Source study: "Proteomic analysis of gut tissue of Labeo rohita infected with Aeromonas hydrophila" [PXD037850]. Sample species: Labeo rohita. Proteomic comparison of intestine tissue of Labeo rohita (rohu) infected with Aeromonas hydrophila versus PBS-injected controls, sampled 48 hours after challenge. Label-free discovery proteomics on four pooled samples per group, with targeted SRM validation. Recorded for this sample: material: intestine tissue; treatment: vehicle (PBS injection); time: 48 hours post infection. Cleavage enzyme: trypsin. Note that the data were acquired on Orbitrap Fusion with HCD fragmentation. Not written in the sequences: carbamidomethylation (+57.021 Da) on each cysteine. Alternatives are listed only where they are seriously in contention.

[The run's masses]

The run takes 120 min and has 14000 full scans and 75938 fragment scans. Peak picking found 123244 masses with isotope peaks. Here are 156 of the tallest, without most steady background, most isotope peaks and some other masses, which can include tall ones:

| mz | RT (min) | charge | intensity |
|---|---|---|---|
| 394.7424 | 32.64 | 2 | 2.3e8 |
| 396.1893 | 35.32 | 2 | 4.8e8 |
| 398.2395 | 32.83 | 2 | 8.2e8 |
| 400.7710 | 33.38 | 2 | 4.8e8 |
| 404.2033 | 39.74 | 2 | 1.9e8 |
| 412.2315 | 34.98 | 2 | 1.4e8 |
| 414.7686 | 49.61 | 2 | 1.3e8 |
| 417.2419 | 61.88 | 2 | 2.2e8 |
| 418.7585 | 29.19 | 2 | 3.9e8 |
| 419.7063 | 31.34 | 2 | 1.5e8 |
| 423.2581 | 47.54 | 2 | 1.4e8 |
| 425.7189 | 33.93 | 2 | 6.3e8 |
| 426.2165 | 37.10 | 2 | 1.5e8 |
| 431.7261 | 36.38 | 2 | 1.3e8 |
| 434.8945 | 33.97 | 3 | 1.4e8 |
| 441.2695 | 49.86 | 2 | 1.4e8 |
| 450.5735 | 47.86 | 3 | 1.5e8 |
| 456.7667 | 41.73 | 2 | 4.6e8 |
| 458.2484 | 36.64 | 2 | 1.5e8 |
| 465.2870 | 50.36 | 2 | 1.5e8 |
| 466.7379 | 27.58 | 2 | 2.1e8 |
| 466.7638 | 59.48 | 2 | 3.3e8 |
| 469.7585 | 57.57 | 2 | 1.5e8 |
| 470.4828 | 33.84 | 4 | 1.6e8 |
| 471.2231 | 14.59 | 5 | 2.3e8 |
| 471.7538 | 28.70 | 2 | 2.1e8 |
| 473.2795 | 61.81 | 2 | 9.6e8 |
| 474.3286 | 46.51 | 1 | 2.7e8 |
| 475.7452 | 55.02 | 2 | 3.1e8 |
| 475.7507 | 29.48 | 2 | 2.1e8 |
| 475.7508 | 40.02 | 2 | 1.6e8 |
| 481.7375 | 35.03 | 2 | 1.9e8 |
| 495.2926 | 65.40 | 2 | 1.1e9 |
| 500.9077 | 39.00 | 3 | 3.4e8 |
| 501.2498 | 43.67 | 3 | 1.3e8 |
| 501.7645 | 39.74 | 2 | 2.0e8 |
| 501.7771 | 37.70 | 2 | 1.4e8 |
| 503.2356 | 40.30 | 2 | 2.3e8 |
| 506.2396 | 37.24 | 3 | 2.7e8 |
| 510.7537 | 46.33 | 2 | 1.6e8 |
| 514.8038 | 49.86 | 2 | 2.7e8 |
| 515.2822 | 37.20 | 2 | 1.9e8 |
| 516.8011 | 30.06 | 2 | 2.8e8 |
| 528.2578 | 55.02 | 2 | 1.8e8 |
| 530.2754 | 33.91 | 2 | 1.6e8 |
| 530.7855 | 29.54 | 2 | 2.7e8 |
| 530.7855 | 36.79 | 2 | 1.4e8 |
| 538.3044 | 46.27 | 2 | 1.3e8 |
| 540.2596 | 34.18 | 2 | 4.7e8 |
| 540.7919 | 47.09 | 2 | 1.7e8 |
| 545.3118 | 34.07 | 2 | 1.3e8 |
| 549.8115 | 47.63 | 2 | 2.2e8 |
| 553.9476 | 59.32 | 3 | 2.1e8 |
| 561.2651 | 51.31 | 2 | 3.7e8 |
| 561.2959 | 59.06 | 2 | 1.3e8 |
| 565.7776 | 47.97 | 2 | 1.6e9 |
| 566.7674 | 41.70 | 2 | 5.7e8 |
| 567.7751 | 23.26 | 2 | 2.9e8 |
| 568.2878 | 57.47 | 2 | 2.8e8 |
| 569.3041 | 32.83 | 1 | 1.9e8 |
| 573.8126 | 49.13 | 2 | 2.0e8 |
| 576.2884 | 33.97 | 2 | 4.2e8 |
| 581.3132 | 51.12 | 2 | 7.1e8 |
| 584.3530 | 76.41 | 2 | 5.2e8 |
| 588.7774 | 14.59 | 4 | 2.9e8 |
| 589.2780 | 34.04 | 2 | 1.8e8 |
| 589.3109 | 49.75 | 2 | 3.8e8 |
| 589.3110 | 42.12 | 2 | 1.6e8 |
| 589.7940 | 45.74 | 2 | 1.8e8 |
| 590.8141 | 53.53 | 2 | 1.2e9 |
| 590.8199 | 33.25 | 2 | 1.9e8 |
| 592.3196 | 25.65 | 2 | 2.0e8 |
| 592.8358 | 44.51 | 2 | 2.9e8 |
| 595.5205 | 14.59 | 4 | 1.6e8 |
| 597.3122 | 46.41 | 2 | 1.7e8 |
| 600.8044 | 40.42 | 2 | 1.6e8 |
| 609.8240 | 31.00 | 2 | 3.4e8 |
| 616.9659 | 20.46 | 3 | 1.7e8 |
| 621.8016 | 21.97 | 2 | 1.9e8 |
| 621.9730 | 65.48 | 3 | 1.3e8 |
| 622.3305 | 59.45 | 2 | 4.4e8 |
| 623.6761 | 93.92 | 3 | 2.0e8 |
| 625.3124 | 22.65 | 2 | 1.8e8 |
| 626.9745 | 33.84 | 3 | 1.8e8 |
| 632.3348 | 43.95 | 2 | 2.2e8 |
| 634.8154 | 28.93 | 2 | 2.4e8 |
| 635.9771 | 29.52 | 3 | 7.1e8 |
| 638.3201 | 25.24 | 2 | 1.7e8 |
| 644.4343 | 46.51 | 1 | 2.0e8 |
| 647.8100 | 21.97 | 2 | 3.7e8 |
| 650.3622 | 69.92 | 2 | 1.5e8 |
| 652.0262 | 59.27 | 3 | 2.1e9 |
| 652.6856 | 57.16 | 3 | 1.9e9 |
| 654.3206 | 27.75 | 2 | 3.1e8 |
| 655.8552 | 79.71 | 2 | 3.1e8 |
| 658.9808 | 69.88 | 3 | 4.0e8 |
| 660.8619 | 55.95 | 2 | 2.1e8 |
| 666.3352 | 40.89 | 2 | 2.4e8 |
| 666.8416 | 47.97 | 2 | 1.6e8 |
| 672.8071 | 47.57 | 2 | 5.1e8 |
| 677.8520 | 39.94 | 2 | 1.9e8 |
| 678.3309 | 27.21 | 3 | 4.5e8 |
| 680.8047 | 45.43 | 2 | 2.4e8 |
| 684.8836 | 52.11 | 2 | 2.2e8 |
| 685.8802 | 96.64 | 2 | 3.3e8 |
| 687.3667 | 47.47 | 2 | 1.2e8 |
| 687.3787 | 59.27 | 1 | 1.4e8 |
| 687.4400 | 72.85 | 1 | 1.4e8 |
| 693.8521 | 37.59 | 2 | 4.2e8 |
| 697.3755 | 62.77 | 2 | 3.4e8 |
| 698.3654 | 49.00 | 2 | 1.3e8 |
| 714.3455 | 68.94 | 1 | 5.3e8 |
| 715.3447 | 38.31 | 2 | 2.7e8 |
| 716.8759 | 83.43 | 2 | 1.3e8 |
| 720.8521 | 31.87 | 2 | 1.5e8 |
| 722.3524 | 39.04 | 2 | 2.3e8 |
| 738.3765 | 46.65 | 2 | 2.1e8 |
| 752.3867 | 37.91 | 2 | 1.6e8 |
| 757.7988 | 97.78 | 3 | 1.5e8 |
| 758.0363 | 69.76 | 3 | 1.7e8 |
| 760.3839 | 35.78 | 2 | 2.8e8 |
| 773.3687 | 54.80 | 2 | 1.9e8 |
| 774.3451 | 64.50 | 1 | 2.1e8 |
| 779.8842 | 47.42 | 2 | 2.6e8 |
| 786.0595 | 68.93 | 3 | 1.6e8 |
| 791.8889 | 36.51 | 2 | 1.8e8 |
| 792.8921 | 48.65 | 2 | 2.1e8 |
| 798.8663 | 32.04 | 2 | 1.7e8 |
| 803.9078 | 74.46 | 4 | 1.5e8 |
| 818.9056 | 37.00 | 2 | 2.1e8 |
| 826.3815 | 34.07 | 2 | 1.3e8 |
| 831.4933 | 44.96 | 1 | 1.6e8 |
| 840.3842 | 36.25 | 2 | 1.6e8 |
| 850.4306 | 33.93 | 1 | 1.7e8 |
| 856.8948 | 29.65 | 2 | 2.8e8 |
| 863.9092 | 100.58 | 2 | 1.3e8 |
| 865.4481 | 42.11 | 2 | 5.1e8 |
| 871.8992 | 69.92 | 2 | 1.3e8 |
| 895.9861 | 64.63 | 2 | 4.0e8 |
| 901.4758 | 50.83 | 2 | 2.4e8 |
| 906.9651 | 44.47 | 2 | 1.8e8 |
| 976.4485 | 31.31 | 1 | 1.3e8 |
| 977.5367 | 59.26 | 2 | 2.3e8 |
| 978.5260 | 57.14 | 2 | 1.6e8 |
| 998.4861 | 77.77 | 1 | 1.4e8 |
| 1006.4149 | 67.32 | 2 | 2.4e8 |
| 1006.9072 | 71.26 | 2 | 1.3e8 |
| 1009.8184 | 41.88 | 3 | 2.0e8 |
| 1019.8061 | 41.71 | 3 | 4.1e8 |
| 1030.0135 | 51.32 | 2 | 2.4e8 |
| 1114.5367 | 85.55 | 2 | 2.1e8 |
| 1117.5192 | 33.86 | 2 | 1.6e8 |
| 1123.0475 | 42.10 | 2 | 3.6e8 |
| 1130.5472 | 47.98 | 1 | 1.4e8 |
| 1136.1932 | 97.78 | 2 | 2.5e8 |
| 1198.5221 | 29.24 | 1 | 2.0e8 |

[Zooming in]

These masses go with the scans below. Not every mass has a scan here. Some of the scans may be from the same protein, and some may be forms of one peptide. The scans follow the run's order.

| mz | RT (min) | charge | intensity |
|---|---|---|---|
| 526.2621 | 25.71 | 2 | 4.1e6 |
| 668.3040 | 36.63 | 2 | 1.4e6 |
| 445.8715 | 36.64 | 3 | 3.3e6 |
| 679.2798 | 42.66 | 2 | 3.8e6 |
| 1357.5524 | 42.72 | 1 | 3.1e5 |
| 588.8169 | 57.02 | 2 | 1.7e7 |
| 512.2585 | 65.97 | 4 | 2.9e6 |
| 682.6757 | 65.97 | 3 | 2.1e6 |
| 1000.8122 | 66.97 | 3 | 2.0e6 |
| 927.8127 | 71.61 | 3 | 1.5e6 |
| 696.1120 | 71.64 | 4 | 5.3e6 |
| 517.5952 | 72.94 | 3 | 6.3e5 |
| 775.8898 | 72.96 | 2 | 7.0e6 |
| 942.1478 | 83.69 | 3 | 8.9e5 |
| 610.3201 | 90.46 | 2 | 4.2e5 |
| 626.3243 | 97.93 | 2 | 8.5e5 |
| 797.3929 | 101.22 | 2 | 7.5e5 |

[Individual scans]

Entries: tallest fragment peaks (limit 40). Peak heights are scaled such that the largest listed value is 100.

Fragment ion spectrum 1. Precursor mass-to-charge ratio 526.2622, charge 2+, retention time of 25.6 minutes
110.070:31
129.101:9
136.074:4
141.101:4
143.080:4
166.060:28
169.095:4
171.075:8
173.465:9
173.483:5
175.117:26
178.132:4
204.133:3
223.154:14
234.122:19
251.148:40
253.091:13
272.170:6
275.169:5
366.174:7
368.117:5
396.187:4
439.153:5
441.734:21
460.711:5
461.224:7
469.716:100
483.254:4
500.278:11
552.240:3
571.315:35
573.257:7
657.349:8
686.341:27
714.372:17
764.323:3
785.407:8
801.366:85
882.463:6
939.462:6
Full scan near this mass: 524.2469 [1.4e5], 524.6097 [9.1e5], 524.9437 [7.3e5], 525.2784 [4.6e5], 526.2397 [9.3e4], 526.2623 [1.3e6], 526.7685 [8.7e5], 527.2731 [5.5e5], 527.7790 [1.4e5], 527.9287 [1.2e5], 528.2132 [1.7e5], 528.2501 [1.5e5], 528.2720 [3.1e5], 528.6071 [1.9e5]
Leading candidate: IHDDAPLDR (prob. 99%)
From: Alcohol dehydrogenase 1-like protein (ROHU_028014, A0A498M4S7)
Interpreted peaks: 175.117 = y1; 500.278 = y4; 571.315 = y5; 686.341 = y6; 801.366 = y7; 469.716 = y8++; 251.148 = b2; 366.174 = b3; 552.240 = b5; 483.254 = y4-NH3; 460.711 = y8-H2O++; 223.154 = a2; 141.101 = int. AP-CO; 169.095 = int. AP; 253.091 = int. HD; 368.117 = int. HDD; 439.153 = int. HDDA; 110.070 = imm H

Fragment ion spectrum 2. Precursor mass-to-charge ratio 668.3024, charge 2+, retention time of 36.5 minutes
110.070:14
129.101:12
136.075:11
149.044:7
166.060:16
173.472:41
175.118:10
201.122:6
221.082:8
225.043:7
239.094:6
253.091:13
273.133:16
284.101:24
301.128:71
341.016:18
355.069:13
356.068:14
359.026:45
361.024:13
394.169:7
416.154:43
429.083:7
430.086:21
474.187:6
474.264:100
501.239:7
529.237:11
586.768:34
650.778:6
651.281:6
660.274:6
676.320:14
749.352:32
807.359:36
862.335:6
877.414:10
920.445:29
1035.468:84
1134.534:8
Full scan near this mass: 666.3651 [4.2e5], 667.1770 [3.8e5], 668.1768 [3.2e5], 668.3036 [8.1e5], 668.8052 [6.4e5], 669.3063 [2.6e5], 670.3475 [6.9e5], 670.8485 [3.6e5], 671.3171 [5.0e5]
Leading candidate: YHDIMSDPTTR (prob. 99%)
From: Alcohol dehydrogenase 1-like protein (ROHU_028014, A0A498M4S7)
Interpreted peaks: 175.118 = y1; 474.264 = y4; 676.320 = y6; 807.359 = y7; 920.445 = y8; 1035.468 = y9; 586.768 = y10++; 301.128 = b2; 416.154 = b3; 529.237 = b4; 660.274 = b5; 862.335 = b7; 273.133 = a2; 501.239 = a4; 253.091 = int. HD; 110.070 = imm H; 136.075 = imm Y

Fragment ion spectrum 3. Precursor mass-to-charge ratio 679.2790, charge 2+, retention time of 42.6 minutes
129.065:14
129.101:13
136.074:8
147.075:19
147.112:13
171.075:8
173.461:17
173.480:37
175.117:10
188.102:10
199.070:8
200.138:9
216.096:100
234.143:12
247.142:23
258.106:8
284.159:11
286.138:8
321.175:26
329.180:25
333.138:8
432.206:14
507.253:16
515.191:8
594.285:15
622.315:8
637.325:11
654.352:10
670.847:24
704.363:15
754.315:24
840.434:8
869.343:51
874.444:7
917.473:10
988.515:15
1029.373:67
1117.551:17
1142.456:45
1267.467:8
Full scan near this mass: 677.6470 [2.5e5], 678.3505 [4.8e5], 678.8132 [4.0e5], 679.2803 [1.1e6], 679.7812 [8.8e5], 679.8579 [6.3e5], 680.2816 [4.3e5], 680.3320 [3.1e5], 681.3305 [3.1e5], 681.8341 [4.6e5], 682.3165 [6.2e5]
Leading candidate: TNLCDCSWSSK (prob. 99%)
From: Alcohol dehydrogenase 1-like protein (ROHU_028014, A0A498M4S7)
Interpreted peaks: 147.112 = y1; 234.143 = y2; 321.175 = y3; 507.253 = y4; 594.285 = y5; 754.315 = y6; 869.343 = y7; 1029.373 = y8; 515.191 = y8++; 1142.456 = y9; 216.096 = b2; 329.180 = b3; 129.101 = y1-H2O; 199.070 = b2-NH3; 188.102 = a2

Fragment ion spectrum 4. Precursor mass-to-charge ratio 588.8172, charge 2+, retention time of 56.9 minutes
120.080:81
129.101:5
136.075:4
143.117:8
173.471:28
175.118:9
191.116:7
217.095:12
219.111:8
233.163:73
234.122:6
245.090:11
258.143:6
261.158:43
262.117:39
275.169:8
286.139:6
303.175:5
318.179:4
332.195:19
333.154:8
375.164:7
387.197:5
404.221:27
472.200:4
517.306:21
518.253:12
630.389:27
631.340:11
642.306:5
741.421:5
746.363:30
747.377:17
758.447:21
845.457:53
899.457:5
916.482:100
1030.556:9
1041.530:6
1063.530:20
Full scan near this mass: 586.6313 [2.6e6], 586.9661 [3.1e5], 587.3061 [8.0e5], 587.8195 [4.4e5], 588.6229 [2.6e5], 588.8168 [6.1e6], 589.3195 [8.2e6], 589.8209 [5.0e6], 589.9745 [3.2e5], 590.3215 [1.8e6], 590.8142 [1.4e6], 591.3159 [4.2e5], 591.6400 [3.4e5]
Leading candidate: IFAVDINEQK (prob. 99%)
From: Alcohol dehydrogenase 1-like protein (ROHU_028014, A0A498M4S7)
Interpreted peaks: 275.169 = y2; 518.253 = y4; 631.340 = y5; 746.363 = y6; 1063.530 = y9; 261.158 = b2; 332.195 = b3; 129.101 = y1-H2O; 258.143 = y2-NH3; 233.163 = a2; 191.116 = int. FA-CO; 219.111 = int. FA; 286.139 = int. AVD; 318.179 = int. FAV; 472.200 = int. DINE; 120.080 = imm F
Probable co-eluting peptide: FNASQLITQR (2+, m/z 589.32): 175.118 = y1; 262.117 = b2; 303.175 = y2; 333.154 = b3; 404.221 = y3; 517.306 = y4; 630.389 = y5; 758.447 = y6; 1030.556 = y9

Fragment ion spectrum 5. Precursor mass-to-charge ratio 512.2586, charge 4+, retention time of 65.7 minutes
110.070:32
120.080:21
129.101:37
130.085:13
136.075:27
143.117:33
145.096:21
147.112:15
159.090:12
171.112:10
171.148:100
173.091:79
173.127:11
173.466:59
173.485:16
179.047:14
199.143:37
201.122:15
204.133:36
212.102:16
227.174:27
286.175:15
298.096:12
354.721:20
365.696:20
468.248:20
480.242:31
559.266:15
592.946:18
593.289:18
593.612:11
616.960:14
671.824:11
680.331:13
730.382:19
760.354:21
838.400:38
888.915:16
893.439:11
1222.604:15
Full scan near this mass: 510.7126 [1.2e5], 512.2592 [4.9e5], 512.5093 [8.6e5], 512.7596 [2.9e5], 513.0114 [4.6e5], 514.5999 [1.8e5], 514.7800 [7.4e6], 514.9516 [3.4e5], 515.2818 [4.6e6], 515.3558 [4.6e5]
Leading candidate: VVATGVCHTDLYHLFEGK (prob. 99%)
From: Alcohol dehydrogenase 1-like protein (ROHU_028014, A0A498M4S7)
Interpreted peaks: 147.112 = y1; 204.133 = y2; 480.242 = y4; 730.382 = y6; 365.696 = y6++; 893.439 = y7; 1222.604 = y10; 680.331 = y11++; 760.354 = y12++; 838.400 = y14++; 559.266 = y14+++; 888.915 = y15++; 592.946 = y15+++; 199.143 = b2; 129.101 = y1-H2O; 130.085 = y1-NH3; 671.824 = y11-NH3++; 171.148 = a2; 143.117 = int. VA-CO; 145.096 = int. AT-CO; 171.112 = int. VA; 173.091 = int. AT; 298.096 = int. CH; 110.070 = imm H; 120.080 = imm F; 136.075 = imm Y

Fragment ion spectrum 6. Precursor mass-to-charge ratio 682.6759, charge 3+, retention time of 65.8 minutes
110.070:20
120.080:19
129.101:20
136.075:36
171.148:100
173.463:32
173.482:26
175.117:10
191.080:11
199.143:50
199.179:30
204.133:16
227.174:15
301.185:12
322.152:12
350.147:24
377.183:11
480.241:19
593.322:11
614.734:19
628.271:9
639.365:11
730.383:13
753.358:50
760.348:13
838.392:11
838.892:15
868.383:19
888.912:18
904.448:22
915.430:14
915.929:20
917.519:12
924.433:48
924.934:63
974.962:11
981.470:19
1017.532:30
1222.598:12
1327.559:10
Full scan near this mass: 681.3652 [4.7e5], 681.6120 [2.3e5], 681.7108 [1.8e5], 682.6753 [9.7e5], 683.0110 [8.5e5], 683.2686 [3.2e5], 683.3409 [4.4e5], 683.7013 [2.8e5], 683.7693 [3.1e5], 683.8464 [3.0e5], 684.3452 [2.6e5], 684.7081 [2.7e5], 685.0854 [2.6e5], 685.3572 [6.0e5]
Same neutral mass as scan 5, at another charge and at about the same time. Shared peaks include scan 5's b2, y2, y4, y6, y10, y12++, y14++ and y15++.
Leading candidate: VVATGVCHTDLYHLFEGK (prob. 99%)
From: Alcohol dehydrogenase 1-like protein (ROHU_028014, A0A498M4S7)
Interpreted peaks: 204.133 = y2; 480.241 = y4; 593.322 = y5; 730.383 = y6; 1222.598 = y10; 760.348 = y12++; 838.392 = y14++; 888.912 = y15++; 924.433 = y16++; 199.143 = b2; 129.101 = y1-H2O; 915.430 = y16-H2O++; 171.148 = a2; 110.070 = imm H; 120.080 = imm F; 136.075 = imm Y; 838.892 = y14++ isotope; 915.929 = y16-H2O++ isotope; 924.934 = y16++ isotope

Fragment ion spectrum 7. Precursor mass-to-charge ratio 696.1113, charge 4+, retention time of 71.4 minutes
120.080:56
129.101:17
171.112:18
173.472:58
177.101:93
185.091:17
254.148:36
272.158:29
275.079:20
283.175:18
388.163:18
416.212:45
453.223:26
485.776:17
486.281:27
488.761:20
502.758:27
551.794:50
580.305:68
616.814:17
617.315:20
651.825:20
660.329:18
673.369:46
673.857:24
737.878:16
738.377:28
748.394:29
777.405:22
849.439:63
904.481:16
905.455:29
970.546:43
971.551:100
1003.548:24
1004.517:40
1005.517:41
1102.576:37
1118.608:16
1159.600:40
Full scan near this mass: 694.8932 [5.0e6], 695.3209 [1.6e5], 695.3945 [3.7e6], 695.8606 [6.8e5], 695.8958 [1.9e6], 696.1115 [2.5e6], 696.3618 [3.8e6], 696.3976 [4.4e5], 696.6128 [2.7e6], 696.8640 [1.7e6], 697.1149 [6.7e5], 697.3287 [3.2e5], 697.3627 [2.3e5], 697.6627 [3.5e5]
Leading candidate: GFPSVLGHEGAGVVESVGPGVTGFKPGDK (prob. 90%)
From: Alcohol dehydrogenase 1-like protein (ROHU_028014, A0A498M4S7)
Interpreted peaks: 416.212 = y4; 748.394 = y7; 849.439 = y8; 1005.517 = y10; 1102.576 = y11; 551.794 = y11++; 1159.600 = y12; 580.305 = y12++; 737.878 = y15++; 129.101 = y1-H2O; 673.369 = y6-H2O; 777.405 = b8-H2O; 177.101 = a2; 171.112 = int. LG; 185.091 = int. PS; 254.148 = int. VGP; 283.175 = int. KPG; 120.080 = imm F; 738.377 = y15++ isotope

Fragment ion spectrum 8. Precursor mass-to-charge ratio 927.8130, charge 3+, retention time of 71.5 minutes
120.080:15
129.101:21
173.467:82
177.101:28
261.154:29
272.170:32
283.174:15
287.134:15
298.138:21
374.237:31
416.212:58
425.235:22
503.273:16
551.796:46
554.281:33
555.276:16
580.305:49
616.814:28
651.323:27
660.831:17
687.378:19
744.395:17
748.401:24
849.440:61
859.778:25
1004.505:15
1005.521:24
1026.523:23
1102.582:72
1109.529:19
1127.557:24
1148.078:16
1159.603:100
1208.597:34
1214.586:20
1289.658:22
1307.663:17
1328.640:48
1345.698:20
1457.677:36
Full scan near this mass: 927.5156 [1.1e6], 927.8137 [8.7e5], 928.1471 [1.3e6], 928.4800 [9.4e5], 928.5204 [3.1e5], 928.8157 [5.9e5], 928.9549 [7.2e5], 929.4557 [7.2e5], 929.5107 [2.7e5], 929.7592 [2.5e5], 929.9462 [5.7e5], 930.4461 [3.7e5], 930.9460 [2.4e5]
Same neutral mass as scan 7, at another charge and at about the same time. Recurring here: scan 7's y4, y7, y8, y10, y11, y11++, y12 and y12++.
Leading candidate: GFPSVLGHEGAGVVESVGPGVTGFKPGDK (prob. 90%)
From: Alcohol dehydrogenase 1-like protein (ROHU_028014, A0A498M4S7)
Interpreted peaks: 416.212 = y4; 748.401 = y7; 849.440 = y8; 1005.521 = y10; 503.273 = y10++; 1102.582 = y11; 551.796 = y11++; 1159.603 = y12; 580.305 = y12++; 1345.698 = y14; 859.778 = y27+++; 1109.529 = b12; 555.276 = b12++; 1208.597 = b13; 1307.663 = b14; 129.101 = y1-H2O; 1289.658 = b14-H2O; 177.101 = a2; 283.174 = int. KPG; 120.080 = imm F

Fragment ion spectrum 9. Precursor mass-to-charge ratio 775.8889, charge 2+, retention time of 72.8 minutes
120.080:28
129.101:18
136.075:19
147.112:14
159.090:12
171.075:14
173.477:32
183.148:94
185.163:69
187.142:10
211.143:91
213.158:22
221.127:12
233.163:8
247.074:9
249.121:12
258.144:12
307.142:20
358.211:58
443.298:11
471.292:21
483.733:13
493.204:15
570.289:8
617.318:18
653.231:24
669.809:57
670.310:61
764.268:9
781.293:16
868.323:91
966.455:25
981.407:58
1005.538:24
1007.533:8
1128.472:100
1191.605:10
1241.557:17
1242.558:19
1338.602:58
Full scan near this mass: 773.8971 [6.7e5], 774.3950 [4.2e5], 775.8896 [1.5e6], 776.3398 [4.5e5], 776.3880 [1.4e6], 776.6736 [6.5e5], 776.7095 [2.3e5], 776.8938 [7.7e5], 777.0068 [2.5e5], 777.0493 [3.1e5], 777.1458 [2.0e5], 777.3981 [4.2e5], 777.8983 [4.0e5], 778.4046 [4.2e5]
Leading candidate: VIPLFLSQCGECK (prob. 99%)
From: Alcohol dehydrogenase 1-like protein (ROHU_028014, A0A498M4S7)
Interpreted peaks: 147.112 = y1; 307.142 = y2; 493.204 = y4; 653.231 = y5; 781.293 = y6; 868.323 = y7; 981.407 = y8; 1128.472 = y9; 1241.557 = y10; 1338.602 = y11; 669.809 = y11++; 213.158 = b2; 129.101 = y1-H2O; 764.268 = y6-NH3; 185.163 = a2; 183.148 = int. IP-CO; 211.143 = int. IP; 358.211 = int. PLF; 471.292 = int. IPLF; 120.080 = imm F; 670.310 = y11++ isotope; 1242.558 = y10 isotope

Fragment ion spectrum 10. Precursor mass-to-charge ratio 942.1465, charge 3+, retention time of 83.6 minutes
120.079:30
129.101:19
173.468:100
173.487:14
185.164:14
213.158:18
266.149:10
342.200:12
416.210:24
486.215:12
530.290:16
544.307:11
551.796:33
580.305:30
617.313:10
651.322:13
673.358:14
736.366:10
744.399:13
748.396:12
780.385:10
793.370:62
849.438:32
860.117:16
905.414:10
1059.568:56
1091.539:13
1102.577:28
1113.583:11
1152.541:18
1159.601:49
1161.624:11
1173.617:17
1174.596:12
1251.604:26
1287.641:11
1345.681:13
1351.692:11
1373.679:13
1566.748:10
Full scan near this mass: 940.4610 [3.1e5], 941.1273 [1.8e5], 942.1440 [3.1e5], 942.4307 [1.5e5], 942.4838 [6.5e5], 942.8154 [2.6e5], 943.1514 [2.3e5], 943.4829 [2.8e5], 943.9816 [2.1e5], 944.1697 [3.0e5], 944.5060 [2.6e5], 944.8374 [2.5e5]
Leading candidate: no confident match

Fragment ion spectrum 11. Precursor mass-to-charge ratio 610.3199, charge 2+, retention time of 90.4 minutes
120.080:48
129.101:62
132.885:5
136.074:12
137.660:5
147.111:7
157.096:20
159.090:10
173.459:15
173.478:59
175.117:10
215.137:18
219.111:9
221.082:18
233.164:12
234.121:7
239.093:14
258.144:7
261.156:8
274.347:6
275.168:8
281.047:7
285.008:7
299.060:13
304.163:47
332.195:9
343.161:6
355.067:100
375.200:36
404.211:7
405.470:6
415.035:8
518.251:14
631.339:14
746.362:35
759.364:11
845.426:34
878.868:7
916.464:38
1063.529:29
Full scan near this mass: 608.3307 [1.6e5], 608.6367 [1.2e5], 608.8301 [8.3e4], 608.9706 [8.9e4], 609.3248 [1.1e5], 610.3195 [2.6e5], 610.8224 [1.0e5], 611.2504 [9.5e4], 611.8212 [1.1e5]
Compared with scan 4, this peptide measures about 43.01 Da heavier. Recurring here: scan 4's y2, y4, y5, y6 and y9. Moved by the same mass: scan 4's b2 to 304.163, b3 to 375.200.
Leading candidate: [+43.0058]-IFAVDINEQK (prob. 90%)
From: Alcohol dehydrogenase 1-like protein (ROHU_028014, A0A498M4S7)
Interpreted peaks: 147.111 = y1; 275.168 = y2; 404.211 = y3; 518.251 = y4; 631.339 = y5; 746.362 = y6; 845.426 = y7; 916.464 = y8; 1063.529 = y9; 157.096 = b1; 304.163 = b2; 375.200 = b3; 258.144 = y2-NH3; 129.101 = a1; 219.111 = int. FA; 343.161 = int. DIN; 120.080 = imm F

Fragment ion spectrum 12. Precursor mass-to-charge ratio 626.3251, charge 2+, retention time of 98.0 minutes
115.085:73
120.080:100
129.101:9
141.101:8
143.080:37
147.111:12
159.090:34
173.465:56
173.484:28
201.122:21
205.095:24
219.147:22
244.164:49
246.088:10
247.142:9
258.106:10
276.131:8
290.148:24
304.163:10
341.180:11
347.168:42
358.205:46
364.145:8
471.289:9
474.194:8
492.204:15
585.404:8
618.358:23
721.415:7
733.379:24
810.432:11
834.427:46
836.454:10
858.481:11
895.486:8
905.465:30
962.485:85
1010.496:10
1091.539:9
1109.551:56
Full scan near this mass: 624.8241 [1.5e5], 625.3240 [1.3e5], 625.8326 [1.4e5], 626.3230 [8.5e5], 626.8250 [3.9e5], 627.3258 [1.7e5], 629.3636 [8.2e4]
Leading candidate: [+43.0058]-VFGATDFLNPK (prob. 90%)
From: Alcohol dehydrogenase 1-like protein (ROHU_028014, A0A498M4S7)
Interpreted peaks: 147.111 = y1; 244.164 = y2; 358.205 = y3; 471.289 = y4; 618.358 = y5; 733.379 = y6; 834.427 = y7; 905.465 = y8; 962.485 = y9; 1109.551 = y10; 143.080 = b1; 290.148 = b2; 347.168 = b3; 129.101 = y1-H2O; 341.180 = y3-NH3; 1091.539 = y10-H2O; 115.085 = a1; 205.095 = int. FG; 276.131 = int. FGA; 364.145 = int. TDF; 120.080 = imm F

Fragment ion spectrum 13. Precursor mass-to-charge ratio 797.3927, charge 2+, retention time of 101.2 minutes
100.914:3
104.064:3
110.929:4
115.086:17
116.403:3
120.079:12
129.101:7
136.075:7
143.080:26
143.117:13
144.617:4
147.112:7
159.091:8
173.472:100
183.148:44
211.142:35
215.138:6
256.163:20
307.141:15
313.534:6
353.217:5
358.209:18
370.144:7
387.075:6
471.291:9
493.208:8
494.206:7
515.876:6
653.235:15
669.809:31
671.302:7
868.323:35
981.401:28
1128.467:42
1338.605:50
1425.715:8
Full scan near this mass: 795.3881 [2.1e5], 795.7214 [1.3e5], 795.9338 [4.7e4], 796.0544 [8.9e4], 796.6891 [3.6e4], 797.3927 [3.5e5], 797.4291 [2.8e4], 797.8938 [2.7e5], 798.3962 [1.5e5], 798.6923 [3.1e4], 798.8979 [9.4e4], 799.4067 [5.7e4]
Compared with scan 9, this peptide measures about 43.01 Da heavier. Shared peaks include scan 9's y2, y4, y5, y7, y8, y9, y11 and y11++. Shifted by that mass: that scan's b2 to 256.163.
Leading candidate: [+43.0058]-VIPLFLSQCGECK (prob. 85%) / another sequence or form (prob. 15%)
From: Alcohol dehydrogenase 1-like protein (ROHU_028014, A0A498M4S7)
Interpreted peaks: 147.112 = y1; 307.141 = y2; 493.208 = y4; 653.235 = y5; 868.323 = y7; 981.401 = y8; 1128.467 = y9; 1338.605 = y11; 669.809 = y11++; 143.080 = b1; 256.163 = b2; 353.217 = b3; 129.101 = y1-H2O; 115.086 = a1; 183.148 = int. IP-CO; 211.142 = int. IP; 358.209 = int. PLF; 471.291 = int. IPLF; 120.079 = imm F

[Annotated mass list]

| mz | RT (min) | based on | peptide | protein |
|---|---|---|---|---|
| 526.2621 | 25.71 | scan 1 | IHDDAPLDR | Alcohol dehydrogenase 1-like protein (A0A498M4S7) |
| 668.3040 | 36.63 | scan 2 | YHDIMSDPTTR | Alcohol dehydrogenase 1-like protein (A0A498M4S7) |
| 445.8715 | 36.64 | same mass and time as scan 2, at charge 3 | YHDIMSDPTTR | Alcohol dehydrogenase 1-like protein (A0A498M4S7) |
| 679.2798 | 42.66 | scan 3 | TNLCDCSWSSK | Alcohol dehydrogenase 1-like protein (A0A498M4S7) |
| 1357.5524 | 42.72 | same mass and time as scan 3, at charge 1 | TNLCDCSWSSK | Alcohol dehydrogenase 1-like protein (A0A498M4S7) |
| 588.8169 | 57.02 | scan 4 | IFAVDINEQK | Alcohol dehydrogenase 1-like protein (A0A498M4S7) |
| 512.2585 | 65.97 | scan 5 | VVATGVCHTDLYHLFEGK | Alcohol dehydrogenase 1-like protein (A0A498M4S7) |
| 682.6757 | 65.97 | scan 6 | VVATGVCHTDLYHLFEGK | Alcohol dehydrogenase 1-like protein (A0A498M4S7) |
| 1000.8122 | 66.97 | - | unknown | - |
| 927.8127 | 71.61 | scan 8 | GFPSVLGHEGAGVVESVGPGVTGFKPGDK | Alcohol dehydrogenase 1-like protein (A0A498M4S7) |
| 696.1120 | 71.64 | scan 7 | GFPSVLGHEGAGVVESVGPGVTGFKPGDK | Alcohol dehydrogenase 1-like protein (A0A498M4S7) |
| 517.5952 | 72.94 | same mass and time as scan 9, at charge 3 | VIPLFLSQCGECK | Alcohol dehydrogenase 1-like protein (A0A498M4S7) |
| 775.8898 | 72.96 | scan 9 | VIPLFLSQCGECK | Alcohol dehydrogenase 1-like protein (A0A498M4S7) |
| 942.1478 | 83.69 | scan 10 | unknown | - |
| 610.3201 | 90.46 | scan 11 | [+43.0058]-IFAVDINEQK | Alcohol dehydrogenase 1-like protein (A0A498M4S7) |
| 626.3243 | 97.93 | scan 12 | [+43.0058]-VFGATDFLNPK | Alcohol dehydrogenase 1-like protein (A0A498M4S7) |
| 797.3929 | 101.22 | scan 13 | [+43.0058]-VIPLFLSQCGECK | Alcohol dehydrogenase 1-like protein (A0A498M4S7) |

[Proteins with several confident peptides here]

- Scans 1, 2, 3, 4, 5, 6, 7, 8, 9, 11, 12 and 13: 8 peptides of Alcohol dehydrogenase 1-like protein (ROHU_028014, A0A498M4S7). These scans cover residues 27-44, 48-89, 96-117, 148-156, 207-216 and 222-232 of its 711 residues.